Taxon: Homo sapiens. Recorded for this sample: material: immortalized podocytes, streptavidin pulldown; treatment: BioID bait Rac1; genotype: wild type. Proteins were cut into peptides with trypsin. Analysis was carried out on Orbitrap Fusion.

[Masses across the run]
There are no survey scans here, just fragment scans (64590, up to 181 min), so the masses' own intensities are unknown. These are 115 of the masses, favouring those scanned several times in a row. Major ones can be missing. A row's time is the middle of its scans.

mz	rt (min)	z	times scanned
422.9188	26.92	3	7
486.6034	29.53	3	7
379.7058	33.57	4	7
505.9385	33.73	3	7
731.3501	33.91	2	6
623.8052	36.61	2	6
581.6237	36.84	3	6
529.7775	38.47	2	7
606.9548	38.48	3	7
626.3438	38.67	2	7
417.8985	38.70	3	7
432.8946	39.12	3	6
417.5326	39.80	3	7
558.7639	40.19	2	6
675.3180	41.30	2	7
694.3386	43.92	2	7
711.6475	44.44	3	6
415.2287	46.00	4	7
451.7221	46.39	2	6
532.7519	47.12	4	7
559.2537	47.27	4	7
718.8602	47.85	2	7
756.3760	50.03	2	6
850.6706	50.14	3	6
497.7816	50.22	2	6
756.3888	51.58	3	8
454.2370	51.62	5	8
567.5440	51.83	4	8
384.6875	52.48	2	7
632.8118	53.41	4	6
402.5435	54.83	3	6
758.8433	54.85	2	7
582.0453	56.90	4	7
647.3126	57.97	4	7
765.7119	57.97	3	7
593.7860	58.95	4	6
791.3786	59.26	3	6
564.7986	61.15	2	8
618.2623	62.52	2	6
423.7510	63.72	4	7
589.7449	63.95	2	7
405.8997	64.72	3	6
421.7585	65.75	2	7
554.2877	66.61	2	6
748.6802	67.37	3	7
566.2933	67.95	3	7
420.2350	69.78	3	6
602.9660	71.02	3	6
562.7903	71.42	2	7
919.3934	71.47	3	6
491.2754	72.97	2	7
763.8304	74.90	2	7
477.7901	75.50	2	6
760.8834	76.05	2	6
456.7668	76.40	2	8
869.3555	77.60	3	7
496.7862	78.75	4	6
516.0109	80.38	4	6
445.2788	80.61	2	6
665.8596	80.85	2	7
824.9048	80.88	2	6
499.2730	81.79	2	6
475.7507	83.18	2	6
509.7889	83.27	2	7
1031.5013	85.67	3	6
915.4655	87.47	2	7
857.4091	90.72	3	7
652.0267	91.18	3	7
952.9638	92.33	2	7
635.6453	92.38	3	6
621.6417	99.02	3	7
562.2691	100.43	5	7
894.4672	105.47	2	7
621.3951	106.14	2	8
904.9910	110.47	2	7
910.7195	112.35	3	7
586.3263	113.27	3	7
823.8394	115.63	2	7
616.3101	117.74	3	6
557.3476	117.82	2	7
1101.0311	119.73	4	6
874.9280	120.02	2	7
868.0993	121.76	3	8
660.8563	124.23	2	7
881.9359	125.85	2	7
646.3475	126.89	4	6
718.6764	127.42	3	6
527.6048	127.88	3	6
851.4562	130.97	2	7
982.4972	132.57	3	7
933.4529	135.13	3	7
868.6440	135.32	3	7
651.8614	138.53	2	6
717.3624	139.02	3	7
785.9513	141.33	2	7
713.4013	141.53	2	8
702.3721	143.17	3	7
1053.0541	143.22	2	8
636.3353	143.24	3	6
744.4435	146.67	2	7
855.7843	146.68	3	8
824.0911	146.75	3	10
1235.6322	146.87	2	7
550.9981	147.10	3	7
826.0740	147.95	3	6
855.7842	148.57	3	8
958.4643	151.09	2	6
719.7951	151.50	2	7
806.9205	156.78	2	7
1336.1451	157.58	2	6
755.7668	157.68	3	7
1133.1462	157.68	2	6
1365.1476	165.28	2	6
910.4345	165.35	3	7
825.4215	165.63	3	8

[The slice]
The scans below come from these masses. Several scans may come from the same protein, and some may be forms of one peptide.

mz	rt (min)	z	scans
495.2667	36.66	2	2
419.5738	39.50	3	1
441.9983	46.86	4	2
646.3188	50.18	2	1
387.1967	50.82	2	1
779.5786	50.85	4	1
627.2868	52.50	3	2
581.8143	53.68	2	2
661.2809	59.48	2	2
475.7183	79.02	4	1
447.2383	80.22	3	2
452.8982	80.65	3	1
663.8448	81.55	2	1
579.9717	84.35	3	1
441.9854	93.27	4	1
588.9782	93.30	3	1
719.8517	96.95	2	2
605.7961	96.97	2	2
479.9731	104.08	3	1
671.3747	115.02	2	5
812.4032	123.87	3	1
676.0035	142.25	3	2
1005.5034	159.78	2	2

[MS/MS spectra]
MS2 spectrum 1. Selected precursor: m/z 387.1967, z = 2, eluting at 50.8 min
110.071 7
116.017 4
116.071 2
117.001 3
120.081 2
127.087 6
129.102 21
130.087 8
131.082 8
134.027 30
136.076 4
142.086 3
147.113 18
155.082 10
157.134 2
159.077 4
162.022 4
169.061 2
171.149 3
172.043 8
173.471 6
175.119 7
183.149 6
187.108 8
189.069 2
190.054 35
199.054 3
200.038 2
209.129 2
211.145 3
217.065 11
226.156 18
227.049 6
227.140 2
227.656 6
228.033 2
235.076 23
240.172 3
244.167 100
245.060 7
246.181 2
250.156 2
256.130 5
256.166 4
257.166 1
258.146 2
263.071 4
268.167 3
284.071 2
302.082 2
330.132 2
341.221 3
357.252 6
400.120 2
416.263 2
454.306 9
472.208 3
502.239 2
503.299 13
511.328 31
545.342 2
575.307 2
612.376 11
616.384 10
ID: C[+58.0055]TGPLPK
P(correct): 0.99
Other candidates: nothing close
From: Sorting nexin-9 (SNX9, Q9Y5X1)
Ions assigned:
  127.087 int GP-CO
  129.102 y(1)-H2O
  130.087 y(1)-NH3
  131.082 int TG-CO
  134.027 a(1)
  147.113 y(1)
  155.082 int GP
  159.077 int TG
  183.149 int PL-CO
  211.145 int PL
  226.156 y(2)-H2O
  227.140 y(2)-NH3
  227.656 y(4)++
  235.076 a(2)
  244.167 y(2)
  245.060 b(2)-H2O
  256.130 int TGP
  256.166 y(5)++
  263.071 b(2)
  268.167 int GPL
  302.082 b(3)-H2O
  357.252 y(3)
  454.306 y(4)
  511.328 y(5)
  612.376 y(6)

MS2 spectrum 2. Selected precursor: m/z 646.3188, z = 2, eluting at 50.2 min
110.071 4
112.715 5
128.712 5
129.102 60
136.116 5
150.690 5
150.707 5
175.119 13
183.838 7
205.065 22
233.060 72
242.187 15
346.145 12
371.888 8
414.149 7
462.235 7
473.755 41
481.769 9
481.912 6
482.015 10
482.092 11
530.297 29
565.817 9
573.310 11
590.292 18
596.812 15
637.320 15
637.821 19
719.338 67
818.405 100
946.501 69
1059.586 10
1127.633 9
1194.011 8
ID: C[+58.0055]AIKVEQSAER
P(correct): 0.99
Other candidates: nothing close
From: AP-2 complex subunit beta (AP2B1, P63010) (or a close relative)
Ions assigned:
  175.119 y(1)
  205.065 a(2)
  233.060 b(2)
  242.187 int IK
  346.145 b(3)
  462.235 y(4)
  473.755 y(8)++
  530.297 y(9)++
  565.817 y(10)++
  573.310 b(5)
  590.292 y(5)
  637.320 precursor-H2O++
  637.821 precursor-H2O++ M+1
  719.338 y(6)
  818.405 y(7)
  946.501 y(8)
  1059.586 y(9)

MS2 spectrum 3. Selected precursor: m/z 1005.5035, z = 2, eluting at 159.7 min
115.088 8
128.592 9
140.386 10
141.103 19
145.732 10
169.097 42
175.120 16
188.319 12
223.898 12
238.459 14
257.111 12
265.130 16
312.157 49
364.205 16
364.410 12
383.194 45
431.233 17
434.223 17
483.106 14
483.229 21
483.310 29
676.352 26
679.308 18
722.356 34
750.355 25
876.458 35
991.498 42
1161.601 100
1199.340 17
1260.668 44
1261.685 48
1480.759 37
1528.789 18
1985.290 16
ID: APVDFGYVGIDSILEQMR
P(correct): 0.99
Other candidates: nothing close
From: Septin-9 (SEPTIN9, Q9UHD8)
Ions assigned:
  141.103 a(2)
  169.097 b(2)
  175.120 y(1)
  312.157 int PVD
  383.194 b(4)
  434.223 y(3)
  676.352 y(5)
  722.356 a(7)
  750.355 b(7)
  876.458 y(7)
  991.498 y(8)
  1161.601 y(10)
  1260.668 y(11)
  1480.759 y(13)

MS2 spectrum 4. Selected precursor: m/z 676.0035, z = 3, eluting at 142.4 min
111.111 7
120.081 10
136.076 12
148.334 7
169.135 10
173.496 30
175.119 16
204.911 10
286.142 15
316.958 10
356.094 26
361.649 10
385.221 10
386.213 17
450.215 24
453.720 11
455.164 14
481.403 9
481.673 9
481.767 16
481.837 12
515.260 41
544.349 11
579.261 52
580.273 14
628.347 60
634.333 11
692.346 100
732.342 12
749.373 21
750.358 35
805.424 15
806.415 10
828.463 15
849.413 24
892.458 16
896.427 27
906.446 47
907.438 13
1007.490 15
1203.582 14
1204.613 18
Relative to scan 3, this peptide measures about 16.00 Da heavier. Shared peaks include scan 3's b(7) and y(1). Shifted by that mass: scan 3's y(3) to 450.215, y(5) to 692.346, y(7) to 892.458, y(8) to 1007.490.
ID: APVDFGYVGIDSILEQM[+15.9949]R
P(correct): 0.99
Other candidates: nothing close
From: Septin-9 (SEPTIN9, Q9UHD8)
Ions assigned:
  120.081 imm(F)
  136.076 imm(Y)
  175.119 y(1)
  286.142 int GID
  450.215 y(3)
  515.260 y(4)-CH4SO
  579.261 y(4)
  628.347 y(5)-CH4SO
  692.346 y(5)
  732.342 b(7)-H2O
  750.358 b(7)
  805.424 y(6)
  828.463 y(7)-CH4SO
  849.413 b(8)
  892.458 y(7)
  906.446 b(9)
  1007.490 y(8)
  1203.582 b(12)-H2O

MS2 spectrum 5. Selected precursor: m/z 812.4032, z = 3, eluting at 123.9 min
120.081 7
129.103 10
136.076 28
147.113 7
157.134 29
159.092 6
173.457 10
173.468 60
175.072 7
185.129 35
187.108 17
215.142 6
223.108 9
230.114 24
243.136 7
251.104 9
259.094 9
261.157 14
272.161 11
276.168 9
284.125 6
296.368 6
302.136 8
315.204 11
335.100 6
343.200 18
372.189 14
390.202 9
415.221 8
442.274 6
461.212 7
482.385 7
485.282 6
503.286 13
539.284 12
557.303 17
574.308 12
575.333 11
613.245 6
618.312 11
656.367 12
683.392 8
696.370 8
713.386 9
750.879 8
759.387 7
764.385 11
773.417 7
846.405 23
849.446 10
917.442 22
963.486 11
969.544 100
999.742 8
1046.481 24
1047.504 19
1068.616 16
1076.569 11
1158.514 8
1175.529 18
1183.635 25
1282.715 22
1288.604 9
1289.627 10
ID: LASYLDK[+58.0055]VQALEEANNDLENK
P(correct): 0.70
Other candidates: other 0.30
From: Keratin, type I cytoskeletal 9 (KRT9, P35527) (or a close relative), a common contaminant, if the peptide is right
Ions assigned:
  129.103 y(1)-H2O
  136.076 imm(Y)
  147.113 y(1)
  157.134 a(2)
  185.129 b(2)
  243.136 y(4)-H2O++
  261.157 y(2)
  272.161 b(3)
  372.189 y(3)-H2O
  390.202 y(3)
  415.221 int LDK[+58.0055]
  485.282 y(4)-H2O
  503.286 y(4)
  574.308 b(10)++
  618.312 y(5)
  750.879 b(13)-H2O++
  846.405 y(7)
  849.446 b(7)
  917.442 y(8)
  1046.481 y(9)
  1076.569 b(9)
  1158.514 y(10)-NH3
  1175.529 y(10)
  1288.604 y(11)

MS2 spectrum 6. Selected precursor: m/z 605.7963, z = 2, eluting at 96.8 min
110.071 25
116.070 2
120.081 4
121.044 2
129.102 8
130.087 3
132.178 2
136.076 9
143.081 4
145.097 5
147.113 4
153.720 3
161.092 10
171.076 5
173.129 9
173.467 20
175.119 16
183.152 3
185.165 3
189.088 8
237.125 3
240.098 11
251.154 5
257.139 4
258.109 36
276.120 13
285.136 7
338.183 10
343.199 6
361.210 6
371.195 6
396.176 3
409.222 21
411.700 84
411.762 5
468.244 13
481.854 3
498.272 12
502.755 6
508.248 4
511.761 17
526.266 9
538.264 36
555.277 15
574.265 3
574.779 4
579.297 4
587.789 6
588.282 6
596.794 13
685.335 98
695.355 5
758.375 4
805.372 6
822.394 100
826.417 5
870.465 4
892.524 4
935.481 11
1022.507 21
ID: TSSIHFEAYR
P(correct): 0.99
Other candidates: nothing close
From: Septin-9 (SEPTIN9, Q9UHD8)
Ions assigned:
  110.071 imm(H)
  120.081 imm(F)
  136.076 imm(Y)
  161.092 a(2)
  171.076 b(2)-H2O
  175.119 y(1)
  189.088 b(2)
  251.154 int IH
  257.139 int HF-CO
  258.109 b(3)-H2O
  276.120 b(3)
  285.136 int HF
  338.183 y(2)
  371.195 b(4)-H2O
  409.222 y(3)
  411.700 y(6)++
  468.244 y(7)++
  498.272 a(5)
  502.755 y(8)-H2O++
  508.248 b(5)-H2O
  511.761 y(8)++
  526.266 b(5)
  538.264 y(4)
  555.277 y(9)++
  596.794 precursor-H2O++
  685.335 y(5)
  805.372 y(6)-NH3
  822.394 y(6)
  935.481 y(7)
  1022.507 y(8)

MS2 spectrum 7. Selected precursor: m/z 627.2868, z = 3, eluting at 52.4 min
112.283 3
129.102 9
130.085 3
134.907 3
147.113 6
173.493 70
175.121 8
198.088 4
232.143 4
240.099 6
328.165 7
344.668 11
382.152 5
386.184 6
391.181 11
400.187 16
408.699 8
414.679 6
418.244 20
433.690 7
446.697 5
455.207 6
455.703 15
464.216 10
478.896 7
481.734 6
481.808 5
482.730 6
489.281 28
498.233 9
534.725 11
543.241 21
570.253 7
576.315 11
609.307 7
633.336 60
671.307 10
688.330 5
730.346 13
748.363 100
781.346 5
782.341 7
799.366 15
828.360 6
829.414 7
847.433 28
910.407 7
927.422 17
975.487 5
ID: no confident match

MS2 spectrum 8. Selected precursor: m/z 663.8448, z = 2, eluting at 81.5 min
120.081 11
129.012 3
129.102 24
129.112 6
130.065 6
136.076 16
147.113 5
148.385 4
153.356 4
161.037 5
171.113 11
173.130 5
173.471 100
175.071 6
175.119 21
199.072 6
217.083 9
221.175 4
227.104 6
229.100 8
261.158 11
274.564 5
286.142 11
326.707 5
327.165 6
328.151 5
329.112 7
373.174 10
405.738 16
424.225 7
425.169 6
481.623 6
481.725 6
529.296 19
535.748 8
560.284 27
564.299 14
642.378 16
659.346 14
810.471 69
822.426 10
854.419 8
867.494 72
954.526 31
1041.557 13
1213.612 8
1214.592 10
ID: LGDSSGPALK[+226.0776]R
P(correct): 0.90
Other candidates: nothing close
From: Septin-9 (SEPTIN9, Q9UHD8)
Ions assigned:
  171.113 b(2)
  175.071 int SS
  175.119 y(1)
  286.142 b(3)
  373.174 b(4)
  405.738 y(5)++
  529.296 y(2)
  642.378 y(3)
  810.471 y(5)
  867.494 y(6)
  954.526 y(7)
  1041.557 y(8)
  1213.612 y(10)

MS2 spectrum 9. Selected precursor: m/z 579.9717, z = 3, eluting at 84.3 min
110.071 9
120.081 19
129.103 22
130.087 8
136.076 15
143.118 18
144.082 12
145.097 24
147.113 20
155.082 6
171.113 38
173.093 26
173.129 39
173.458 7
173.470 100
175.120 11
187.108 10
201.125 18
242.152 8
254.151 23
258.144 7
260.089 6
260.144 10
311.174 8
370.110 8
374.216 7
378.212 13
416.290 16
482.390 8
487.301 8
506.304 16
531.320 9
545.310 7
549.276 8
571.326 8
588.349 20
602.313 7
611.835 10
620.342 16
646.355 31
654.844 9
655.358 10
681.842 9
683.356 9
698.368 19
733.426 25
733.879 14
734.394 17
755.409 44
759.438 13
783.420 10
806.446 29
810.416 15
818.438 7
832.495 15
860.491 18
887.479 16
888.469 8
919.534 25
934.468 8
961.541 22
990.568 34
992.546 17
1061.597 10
ID: ATVASSTQK[+58.0055]FQDLGVK
P(correct): 0.75
Other candidates: other 0.25
From: Septin-9 (SEPTIN9, Q9UHD8), if the peptide is right
Ions assigned:
  120.081 imm(F)
  129.103 y(1)-H2O
  130.087 y(1)-NH3
  145.097 a(2)
  147.113 y(1)
  155.082 b(2)-H2O
  173.093 b(2)
  254.151 b(3)-H2O
  258.144 int VAS
  416.290 y(4)
  531.320 y(5)
  602.313 y(10)-H2O++
  654.844 y(11)++
  698.368 y(12)++
  733.879 y(13)++
  783.420 y(14)++
  806.446 y(7)
  992.546 y(8)

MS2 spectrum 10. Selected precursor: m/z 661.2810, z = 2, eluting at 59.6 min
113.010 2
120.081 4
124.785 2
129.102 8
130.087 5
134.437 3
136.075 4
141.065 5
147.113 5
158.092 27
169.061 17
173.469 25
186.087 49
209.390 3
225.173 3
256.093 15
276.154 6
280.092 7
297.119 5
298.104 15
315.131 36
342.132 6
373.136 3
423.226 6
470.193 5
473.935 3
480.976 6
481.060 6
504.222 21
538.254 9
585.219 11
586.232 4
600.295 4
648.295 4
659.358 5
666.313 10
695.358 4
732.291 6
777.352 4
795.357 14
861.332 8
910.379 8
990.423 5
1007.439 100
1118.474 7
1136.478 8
ID: NAEPDEQDFEK
P(correct): 0.99
Other candidates: nothing close
From: Elongin-A (ELOA, Q14241)
Ions assigned:
  120.081 imm(F)
  129.102 y(1)-H2O
  130.087 y(1)-NH3
  147.113 y(1)
  158.092 a(2)
  169.061 b(2)-NH3
  186.087 b(2)
  276.154 y(2)
  297.119 b(3)-H2O
  298.104 b(3)-NH3
  315.131 b(3)
  342.132 int EPD
  373.136 int DEQ
  423.226 y(3)
  470.193 int PDEQ
  504.222 y(8)++
  538.254 y(4)
  585.219 int PDEQD
  648.295 y(5)-H2O
  666.313 y(5)
  732.291 int PDEQDF
  777.352 y(6)-H2O
  795.357 y(6)
  910.379 y(7)
  1007.439 y(8)
  1118.474 y(9)-H2O
  1136.478 y(9)

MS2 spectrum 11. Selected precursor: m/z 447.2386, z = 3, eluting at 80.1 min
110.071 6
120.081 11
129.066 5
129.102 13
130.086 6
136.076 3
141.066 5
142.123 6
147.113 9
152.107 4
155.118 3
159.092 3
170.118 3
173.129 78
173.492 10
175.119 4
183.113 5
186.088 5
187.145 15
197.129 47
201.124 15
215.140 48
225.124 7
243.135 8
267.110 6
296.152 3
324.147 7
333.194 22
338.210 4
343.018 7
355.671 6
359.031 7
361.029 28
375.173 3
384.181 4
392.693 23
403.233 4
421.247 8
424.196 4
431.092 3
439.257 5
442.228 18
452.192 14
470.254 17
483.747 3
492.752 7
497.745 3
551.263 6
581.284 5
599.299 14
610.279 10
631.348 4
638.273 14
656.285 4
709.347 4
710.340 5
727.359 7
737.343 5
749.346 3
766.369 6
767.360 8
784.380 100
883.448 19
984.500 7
ID: ELLTVGQEHWK
P(correct): 0.99
Other candidates: nothing close
From: Sorting nexin-9 (SNX9, Q9Y5X1)
Ions assigned:
  110.071 imm(H)
  129.102 y(1)-H2O
  130.086 y(1)-NH3
  147.113 y(1)
  159.092 imm(W)
  173.129 int TV-CO
  183.113 int TV-H2O
  186.088 int GQ
  201.124 int TV
  215.140 a(2)
  225.124 b(2)-H2O
  243.135 b(2)
  267.110 int EH
  296.152 int HW-CO
  324.147 int HW
  333.194 y(2)
  338.210 b(3)-H2O
  355.671 y(5)-NH3++
  384.181 y(6)-NH3++
  392.693 y(6)++
  439.257 b(4)-H2O
  442.228 y(7)++
  452.192 int GQEH
  470.254 y(3)
  483.747 y(8)-H2O++
  492.752 y(8)++
  581.284 y(4)-H2O
  599.299 y(4)
  709.347 y(5)-H2O
  727.359 y(5)
  766.369 y(6)-H2O
  767.360 y(6)-NH3
  784.380 y(6)
  883.448 y(7)
  984.500 y(8)

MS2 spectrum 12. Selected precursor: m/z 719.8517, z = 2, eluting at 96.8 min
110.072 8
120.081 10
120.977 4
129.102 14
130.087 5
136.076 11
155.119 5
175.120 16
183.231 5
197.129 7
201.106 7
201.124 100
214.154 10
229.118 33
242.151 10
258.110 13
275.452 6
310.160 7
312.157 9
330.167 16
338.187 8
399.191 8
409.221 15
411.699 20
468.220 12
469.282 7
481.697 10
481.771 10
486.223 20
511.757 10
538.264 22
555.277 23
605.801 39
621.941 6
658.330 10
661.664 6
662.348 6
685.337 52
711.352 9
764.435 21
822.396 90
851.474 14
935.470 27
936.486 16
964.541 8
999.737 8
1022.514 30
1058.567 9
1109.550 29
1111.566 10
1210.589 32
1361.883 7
Against scan 6, this peptide measures about 228.11 Da heavier. Shared peaks include scan 6's y(4), y(5), y(6), y(6)++, y(7), y(8), y(8)++ and y(9)++.
ID: DITSSIHFEAYR
P(correct): 0.99
Other candidates: nothing close
From: Septin-9 (SEPTIN9, Q9UHD8)
Ions assigned:
  110.072 imm(H)
  120.081 imm(F)
  136.076 imm(Y)
  175.120 y(1)
  201.124 a(2)
  229.118 b(2)
  312.157 b(3)-H2O
  330.167 b(3)
  338.187 y(2)
  399.191 b(4)-H2O
  409.221 y(3)
  411.699 y(6)++
  486.223 b(5)-H2O
  511.757 y(8)++
  538.264 y(4)
  555.277 y(9)++
  605.801 y(10)++
  662.348 y(11)++
  685.337 y(5)
  711.352 precursor-NH3++
  822.396 y(6)
  935.470 y(7)
  1022.514 y(8)
  1109.550 y(9)
  1210.589 y(10)

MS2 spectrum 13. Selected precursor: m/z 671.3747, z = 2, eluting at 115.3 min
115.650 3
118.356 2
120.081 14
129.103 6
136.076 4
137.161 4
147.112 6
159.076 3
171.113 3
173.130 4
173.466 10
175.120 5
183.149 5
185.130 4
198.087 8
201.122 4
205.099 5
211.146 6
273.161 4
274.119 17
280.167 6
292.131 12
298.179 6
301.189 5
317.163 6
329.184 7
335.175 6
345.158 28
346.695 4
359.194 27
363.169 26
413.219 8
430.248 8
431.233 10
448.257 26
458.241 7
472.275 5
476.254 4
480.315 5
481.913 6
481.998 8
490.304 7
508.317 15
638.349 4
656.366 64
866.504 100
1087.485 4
ID: FGSAIPIPSLPDK
P(correct): 0.99
Other candidates: nothing close
From: Sorting nexin-9 (SNX9, Q9Y5X1)
Ions assigned:
  120.081 imm(F)
  129.103 y(1)-H2O
  147.112 y(1)
  159.076 int SA
  183.149 int IP-CO
  185.130 int AI
  205.099 b(2)
  211.146 int IP
  274.119 b(3)-H2O
  280.167 int IPS-H2O
  292.131 b(3)
  298.179 int IPS
  329.184 int GSAI
  335.175 a(4)
  345.158 b(4)-H2O
  359.194 y(3)
  363.169 b(4)
  448.257 a(5)
  458.241 b(5)-H2O
  472.275 y(4)
  476.254 b(5)
  508.317 int PIPSL
  638.349 y(6)-H2O
  656.366 y(6)
  866.504 y(8)

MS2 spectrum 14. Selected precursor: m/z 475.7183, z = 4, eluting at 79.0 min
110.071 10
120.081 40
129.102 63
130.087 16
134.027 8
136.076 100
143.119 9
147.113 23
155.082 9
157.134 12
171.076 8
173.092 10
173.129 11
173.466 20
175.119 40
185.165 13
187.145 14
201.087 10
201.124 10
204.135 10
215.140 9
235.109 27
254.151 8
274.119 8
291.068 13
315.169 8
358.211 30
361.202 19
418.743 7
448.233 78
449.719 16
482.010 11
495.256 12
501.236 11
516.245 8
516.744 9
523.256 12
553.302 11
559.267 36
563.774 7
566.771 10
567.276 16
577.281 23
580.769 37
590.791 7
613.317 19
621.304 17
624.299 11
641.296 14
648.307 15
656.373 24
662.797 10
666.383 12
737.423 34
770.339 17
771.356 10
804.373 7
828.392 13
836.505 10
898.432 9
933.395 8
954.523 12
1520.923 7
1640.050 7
ID: DFKEERPEEYESWR
P(correct): 0.90
Other candidates: nothing close
From: Elongin-A (ELOA, Q14241)
Ions assigned:
  120.081 imm(F)
  136.076 imm(Y)
  175.119 y(1)
  235.109 a(2)
  361.202 y(2)
  448.233 y(3)
  516.245 b(8)++
  516.744 b(8)++ M+1
  559.267 y(4)-H2O
  577.281 y(4)
  580.769 b(9)++
  770.339 b(12)++

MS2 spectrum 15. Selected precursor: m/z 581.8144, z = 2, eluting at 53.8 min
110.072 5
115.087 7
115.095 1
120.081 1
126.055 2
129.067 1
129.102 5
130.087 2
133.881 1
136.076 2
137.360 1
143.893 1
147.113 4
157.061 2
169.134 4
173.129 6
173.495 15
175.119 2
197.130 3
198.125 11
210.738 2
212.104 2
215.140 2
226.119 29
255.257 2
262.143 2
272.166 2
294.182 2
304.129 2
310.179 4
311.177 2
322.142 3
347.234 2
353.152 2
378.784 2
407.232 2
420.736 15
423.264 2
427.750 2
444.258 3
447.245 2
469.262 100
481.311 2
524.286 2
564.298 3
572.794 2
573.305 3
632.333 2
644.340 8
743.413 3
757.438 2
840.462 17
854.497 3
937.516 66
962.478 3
ID: PQPPVAEATPR
P(correct): 0.99
Other candidates: nothing close
From: Septin-9 (SEPTIN9, Q9UHD8)
Ions assigned:
  169.134 int PV-CO
  175.119 y(1)
  197.130 int PV
  198.125 a(2)
  226.119 b(2)
  294.182 int PPV
  420.736 y(8)++
  444.258 y(4)
  469.262 y(9)++
  524.286 y(10)-H2O++
  573.305 y(5)
  644.340 y(6)
  743.413 y(7)
  840.462 y(8)
  937.516 y(9)

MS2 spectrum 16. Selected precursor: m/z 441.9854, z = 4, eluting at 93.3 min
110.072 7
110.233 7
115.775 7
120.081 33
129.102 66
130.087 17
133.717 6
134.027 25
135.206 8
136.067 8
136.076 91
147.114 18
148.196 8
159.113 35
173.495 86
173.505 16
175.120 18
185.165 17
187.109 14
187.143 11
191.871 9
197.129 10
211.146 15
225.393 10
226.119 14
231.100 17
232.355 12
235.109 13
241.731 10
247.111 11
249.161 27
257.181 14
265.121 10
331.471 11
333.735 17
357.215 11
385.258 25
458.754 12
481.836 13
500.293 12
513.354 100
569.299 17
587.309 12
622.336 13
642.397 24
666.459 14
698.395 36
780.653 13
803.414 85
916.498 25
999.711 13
ID: VDKITEYLC[+58.0055]EPLRK
P(correct): 0.90
Other candidates: nothing close
From: AP-2 complex subunit beta (AP2B1, P63010) (or a close relative)
Ions assigned:
  129.102 y(1)-H2O
  130.087 y(1)-NH3
  136.076 imm(Y)
  147.114 y(1)
  187.109 a(2)
  257.181 y(4)++
  357.215 int DKI
  458.754 y(7)++
  513.354 y(4)
  642.397 y(5)
  803.414 y(6)
  916.498 y(7)

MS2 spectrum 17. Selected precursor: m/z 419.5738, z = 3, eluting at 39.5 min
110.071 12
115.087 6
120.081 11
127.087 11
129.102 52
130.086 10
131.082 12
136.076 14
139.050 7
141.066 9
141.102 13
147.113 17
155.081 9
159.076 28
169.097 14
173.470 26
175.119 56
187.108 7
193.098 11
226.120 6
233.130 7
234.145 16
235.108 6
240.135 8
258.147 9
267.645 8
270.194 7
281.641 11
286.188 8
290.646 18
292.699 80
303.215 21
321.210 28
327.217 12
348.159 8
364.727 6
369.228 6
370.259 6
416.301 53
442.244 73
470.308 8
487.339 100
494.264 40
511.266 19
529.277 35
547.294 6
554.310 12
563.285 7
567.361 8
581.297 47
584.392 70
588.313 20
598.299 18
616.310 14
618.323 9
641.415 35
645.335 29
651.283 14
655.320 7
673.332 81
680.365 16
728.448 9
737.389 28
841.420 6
ID: RLGDSSGPALKR
P(correct): 0.99
Other candidates: nothing close
From: Septin-9 (SEPTIN9, Q9UHD8)
Ions assigned:
  127.087 b(2)-NH3++
  141.102 int PA-CO
  155.081 int GP
  169.097 int PA
  175.119 y(1)
  226.120 int GPA
  270.194 b(2)
  286.188 y(2)-NH3
  292.699 y(5)++
  303.215 y(2)
  321.210 y(6)++
  327.217 b(3)
  364.727 y(7)++
  416.301 y(3)
  442.244 b(4)
  470.308 y(4)-NH3
  487.339 y(4)
  494.264 y(10)++
  511.266 b(5)-H2O
  529.277 b(5)
  567.361 y(5)-NH3
  584.392 y(5)
  588.313 a(6)
  598.299 b(6)-H2O
  616.310 b(6)
  641.415 y(6)
  645.335 a(7)
  655.320 b(7)-H2O
  673.332 b(7)
  728.448 y(7)
  841.420 b(9)

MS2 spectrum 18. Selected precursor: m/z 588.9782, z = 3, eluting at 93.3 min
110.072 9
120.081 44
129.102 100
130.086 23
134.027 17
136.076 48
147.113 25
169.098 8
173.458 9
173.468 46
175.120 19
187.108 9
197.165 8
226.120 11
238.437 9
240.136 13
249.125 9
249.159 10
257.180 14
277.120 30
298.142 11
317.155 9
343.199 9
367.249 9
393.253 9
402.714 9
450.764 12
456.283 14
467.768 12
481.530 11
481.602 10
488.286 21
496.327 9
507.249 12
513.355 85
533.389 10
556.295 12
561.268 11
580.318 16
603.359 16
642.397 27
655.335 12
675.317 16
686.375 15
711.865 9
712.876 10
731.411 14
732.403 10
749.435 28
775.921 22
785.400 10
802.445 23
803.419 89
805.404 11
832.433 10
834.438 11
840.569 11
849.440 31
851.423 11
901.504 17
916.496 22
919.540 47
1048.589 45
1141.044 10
Same neutral mass as scan 16, at another charge and at about the same time. Recurring here: that scan's y(1), y(4), y(4)++, y(5), y(6) and y(7).
ID: VDKITEYLC[+58.0055]EPLRK
P(correct): 0.99
Other candidates: nothing close
From: AP-2 complex subunit beta (AP2B1, P63010) (or a close relative)
Ions assigned:
  129.102 y(1)-H2O
  130.086 y(1)-NH3
  136.076 imm(Y)
  147.113 y(1)
  187.108 a(2)
  257.180 y(4)++
  343.199 b(3)
  367.249 int PLR
  456.283 b(4)
  496.327 y(4)-NH3
  507.249 int ITEY
  513.355 y(4)
  642.397 y(5)
  655.335 y(10)++
  675.317 b(11)++
  686.375 b(6)
  711.865 y(11)++
  775.921 y(12)++
  785.400 y(6)-H2O
  803.419 y(6)
  849.440 b(7)
  916.496 y(7)

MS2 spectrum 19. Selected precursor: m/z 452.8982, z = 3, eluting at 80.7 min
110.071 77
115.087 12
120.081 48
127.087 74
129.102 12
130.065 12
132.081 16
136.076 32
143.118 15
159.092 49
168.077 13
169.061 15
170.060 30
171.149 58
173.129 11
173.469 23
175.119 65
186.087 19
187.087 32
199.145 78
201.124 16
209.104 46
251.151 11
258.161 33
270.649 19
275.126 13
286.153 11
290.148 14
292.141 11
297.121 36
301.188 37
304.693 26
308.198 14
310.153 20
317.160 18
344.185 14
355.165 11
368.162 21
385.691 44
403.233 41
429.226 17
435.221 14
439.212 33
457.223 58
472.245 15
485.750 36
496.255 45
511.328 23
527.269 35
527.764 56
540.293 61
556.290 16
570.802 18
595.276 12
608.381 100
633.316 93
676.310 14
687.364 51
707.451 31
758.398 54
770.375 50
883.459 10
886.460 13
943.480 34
ID: VWQGQAFHLDR
P(correct): 0.99
Other candidates: nothing close
From: Inner nuclear membrane protein Man1 (LEMD3, Q9Y2U8)
Ions assigned:
  110.071 imm(H)
  120.081 imm(F)
  159.092 imm(W)
  175.119 y(1)
  258.161 a(2)
  270.649 y(4)++
  286.153 b(2)
  290.148 y(2)
  344.185 y(5)++
  403.233 y(3)
  435.221 y(7)-NH3++
  472.245 y(8)++
  527.269 y(9)-H2O++
  527.764 y(9)-NH3++
  540.293 y(4)
  687.364 y(5)
  758.398 y(6)
  886.460 y(7)
  943.480 y(8)

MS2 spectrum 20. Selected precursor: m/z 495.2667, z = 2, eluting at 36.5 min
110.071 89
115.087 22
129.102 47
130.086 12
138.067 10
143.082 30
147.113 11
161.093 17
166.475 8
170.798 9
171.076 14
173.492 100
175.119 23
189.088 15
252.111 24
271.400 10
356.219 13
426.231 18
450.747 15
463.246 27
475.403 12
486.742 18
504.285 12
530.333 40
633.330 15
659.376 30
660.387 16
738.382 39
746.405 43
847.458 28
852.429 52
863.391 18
ID: AATSEGVQVK
P(correct): 0.95
Other candidates: nothing close
From: Isoform B of Methyl-CpG-binding protein 2 (MECP2, P51608-2) (or a close relative)
Ions assigned:
  115.087 a(2)
  129.102 y(1)-H2O
  130.086 y(1)-NH3
  143.082 b(2)
  147.113 y(1)
  450.747 y(9)-H2O++
  530.333 y(5)
  659.376 y(6)
  746.405 y(7)
  847.458 y(8)

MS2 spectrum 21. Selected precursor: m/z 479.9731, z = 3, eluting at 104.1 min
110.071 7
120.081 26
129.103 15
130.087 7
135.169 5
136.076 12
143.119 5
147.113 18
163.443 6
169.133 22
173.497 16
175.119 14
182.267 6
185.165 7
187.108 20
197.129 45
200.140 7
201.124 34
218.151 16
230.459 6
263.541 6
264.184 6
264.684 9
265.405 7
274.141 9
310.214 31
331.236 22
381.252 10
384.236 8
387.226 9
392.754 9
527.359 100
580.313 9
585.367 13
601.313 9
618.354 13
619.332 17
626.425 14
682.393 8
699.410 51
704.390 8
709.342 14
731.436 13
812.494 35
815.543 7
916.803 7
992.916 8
ID: LSK[+58.0055]VVNIVPVIAK
P(correct): 0.75
Other candidates: other 0.25
From: Septin-9 (SEPTIN9, Q9UHD8), if the peptide is right
Ions assigned:
  129.103 y(1)-H2O
  130.087 y(1)-NH3
  147.113 y(1)
  169.133 int VP-CO
  197.129 int VP
  200.140 y(2)-H2O
  201.124 b(2)
  218.151 y(2)
  264.184 y(5)++
  274.141 int SK[+58.0055]
  310.214 int IVP
  331.236 y(3)
  381.252 int PVIA
  387.226 b(3)
  527.359 y(5)
  585.367 b(5)
  626.425 y(6)
  699.410 b(6)
  812.494 b(7)

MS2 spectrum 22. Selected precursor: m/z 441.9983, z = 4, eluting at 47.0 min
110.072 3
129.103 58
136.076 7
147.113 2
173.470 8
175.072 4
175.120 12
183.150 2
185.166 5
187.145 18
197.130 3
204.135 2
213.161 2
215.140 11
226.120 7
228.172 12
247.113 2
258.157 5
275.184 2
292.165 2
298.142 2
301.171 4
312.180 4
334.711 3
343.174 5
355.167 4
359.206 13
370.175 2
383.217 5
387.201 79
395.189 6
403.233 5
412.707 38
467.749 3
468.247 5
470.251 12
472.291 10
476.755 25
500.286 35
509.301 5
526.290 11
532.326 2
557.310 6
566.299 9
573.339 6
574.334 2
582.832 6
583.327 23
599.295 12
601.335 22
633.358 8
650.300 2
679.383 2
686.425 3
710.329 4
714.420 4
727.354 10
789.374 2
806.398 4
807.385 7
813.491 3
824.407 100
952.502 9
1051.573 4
ID: RTEITIVKPQESAHR
P(correct): 0.99
Other candidates: nothing close
From: Septin-9 (SEPTIN9, Q9UHD8)
Ions assigned:
  110.072 imm(H)
  175.120 y(1)
  185.166 int IV-CO
  187.145 int IT-CO
  197.130 int IT-H2O
  213.161 int IV
  215.140 int IT
  226.120 int PQ
  228.172 int VK
  258.157 b(2)
  292.165 b(5)-H2O++
  301.171 b(5)++
  312.180 y(2)
  355.167 int PQE
  359.206 a(3)
  370.175 b(3)-NH3
  383.217 y(3)
  387.201 b(3)
  412.707 y(7)++
  467.749 y(8)-H2O++
  468.247 y(8)-NH3++
  470.251 y(4)
  472.291 a(4)
  476.755 y(8)++
  500.286 b(4)
  526.290 y(9)++
  573.339 a(5)
  582.832 y(10)++
  583.327 b(5)-H2O
  599.295 y(5)
  601.335 b(5)
  633.358 y(11)++
  686.425 a(6)
  710.329 y(6)-NH3
  714.420 b(6)
  727.354 y(6)
  806.398 y(7)-H2O
  807.385 y(7)-NH3
  813.491 b(7)
  824.407 y(7)
  952.502 y(8)
  1051.573 y(9)

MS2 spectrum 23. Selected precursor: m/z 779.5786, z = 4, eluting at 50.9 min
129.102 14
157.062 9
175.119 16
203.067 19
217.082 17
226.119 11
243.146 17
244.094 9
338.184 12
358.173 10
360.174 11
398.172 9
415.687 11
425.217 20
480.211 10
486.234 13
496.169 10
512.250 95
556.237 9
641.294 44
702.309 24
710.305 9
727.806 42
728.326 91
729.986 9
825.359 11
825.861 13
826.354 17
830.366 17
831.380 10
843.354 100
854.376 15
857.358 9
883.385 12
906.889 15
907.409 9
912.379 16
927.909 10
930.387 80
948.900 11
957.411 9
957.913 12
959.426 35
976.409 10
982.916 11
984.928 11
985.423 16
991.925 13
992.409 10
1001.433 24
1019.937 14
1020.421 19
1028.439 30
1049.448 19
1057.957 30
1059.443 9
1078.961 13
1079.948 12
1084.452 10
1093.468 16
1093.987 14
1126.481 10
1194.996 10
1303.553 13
ID: NKDQSEQETSDADQHVTSNASDSESSYR
P(correct): 0.99
Other candidates: nothing close
From: Isoform 2 of Disks large homolog 1 (DLG1, Q12959-2)
Ions assigned:
  175.119 y(1)
  203.067 int SD
  217.082 int SE
  226.119 b(2)-NH3
  243.146 b(2)
  244.094 int DQ
  338.184 y(2)
  358.173 b(3)
  415.687 b(7)++
  425.217 y(3)
  480.211 b(8)++
  486.234 b(4)
  512.250 y(4)
  556.237 b(5)-NH3
  641.294 y(5)
  702.309 b(6)
  710.305 y(6)-H2O
  728.326 y(6)
  825.359 y(15)-H2O++
  825.861 y(15)-NH3++
  830.366 b(7)
  843.354 y(7)
  857.358 b(15)++
  883.385 y(16)-NH3++
  906.889 b(16)++
  912.379 y(8)-H2O
  930.387 y(8)
  948.900 b(17)-NH3++
  957.411 b(17)++
  957.913 b(17)++ M+1
  959.426 b(8)
  976.409 y(18)-NH3++
  984.928 y(18)++
  985.423 y(18)++ M+1
  991.925 b(18)-H2O++
  992.409 b(18)-NH3++
  1001.433 y(9)
  1019.937 y(19)-NH3++
  1028.439 y(19)++
  1049.448 b(19)-NH3++
  1057.957 b(19)++
  1078.961 y(20)++
  1084.452 b(20)-H2O++
  1093.468 b(20)++
  1303.553 y(12)

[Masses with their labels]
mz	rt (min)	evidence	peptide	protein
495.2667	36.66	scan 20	AATSEGVQVK	MECP2 (or a close relative)
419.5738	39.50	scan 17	RLGDSSGPALKR	SEPTIN9
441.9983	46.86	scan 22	RTEITIVKPQESAHR	SEPTIN9
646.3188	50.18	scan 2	C[+58.0055]AIKVEQSAER	AP2B1 (or a close relative)
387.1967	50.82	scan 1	C[+58.0055]TGPLPK	SNX9
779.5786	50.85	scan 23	NKDQSEQETSDADQHVTSNASDSESSYR	DLG1
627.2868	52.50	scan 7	unknown	-
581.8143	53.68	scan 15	PQPPVAEATPR	SEPTIN9
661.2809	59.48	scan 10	NAEPDEQDFEK	ELOA
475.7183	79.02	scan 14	DFKEERPEEYESWR	ELOA
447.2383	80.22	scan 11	ELLTVGQEHWK	SNX9
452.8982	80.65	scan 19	VWQGQAFHLDR	LEMD3
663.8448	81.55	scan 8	LGDSSGPALK[+226.0776]R	SEPTIN9
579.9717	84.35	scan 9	ATVASSTQK[+58.0055]FQDLGVK (uncertain)	SEPTIN9, if the peptide is right
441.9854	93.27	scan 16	VDKITEYLC[+58.0055]EPLRK	AP2B1 (or a close relative)
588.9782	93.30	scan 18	VDKITEYLC[+58.0055]EPLRK	AP2B1 (or a close relative)
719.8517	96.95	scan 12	DITSSIHFEAYR	SEPTIN9
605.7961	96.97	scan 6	TSSIHFEAYR	SEPTIN9
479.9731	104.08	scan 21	LSK[+58.0055]VVNIVPVIAK (uncertain)	SEPTIN9, if the peptide is right
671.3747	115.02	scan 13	FGSAIPIPSLPDK	SNX9
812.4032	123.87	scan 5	LASYLDK[+58.0055]VQALEEANNDLENK (uncertain)	KRT9 (or a close relative), a contaminant, if the peptide is right
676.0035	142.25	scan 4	APVDFGYVGIDSILEQM[+15.9949]R	SEPTIN9
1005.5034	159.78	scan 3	APVDFGYVGIDSILEQMR	SEPTIN9

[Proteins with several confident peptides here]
- Scans 1, 11 and 13: 3 peptides of Sorting nexin-9 (SNX9, Q9Y5X1). These scans cover residues 301-313, 415-425 and 427-433 of its 595 residues.
- Scans 2, 16 and 18: 2 peptides of AP-2 complex subunit beta (AP2B1, P63010). These scans cover residues 115-128 and 380-390 of its 937 residues. Each could also come from a close relative.
- Scans 3, 4, 6, 8, 12, 15, 17 and 22: 7 peptides of Septin-9 (SEPTIN9, Q9UHD8). These scans cover residues 18-29, 149-163, 227-237, 272-289 and 550-561 of its 586 residues. Scans 9 and 21 may belong here too.
- Scans 10 and 14: 2 peptides of Elongin-A (ELOA, Q14241). These scans cover residues 81-91 and 614-627 of its 772 residues.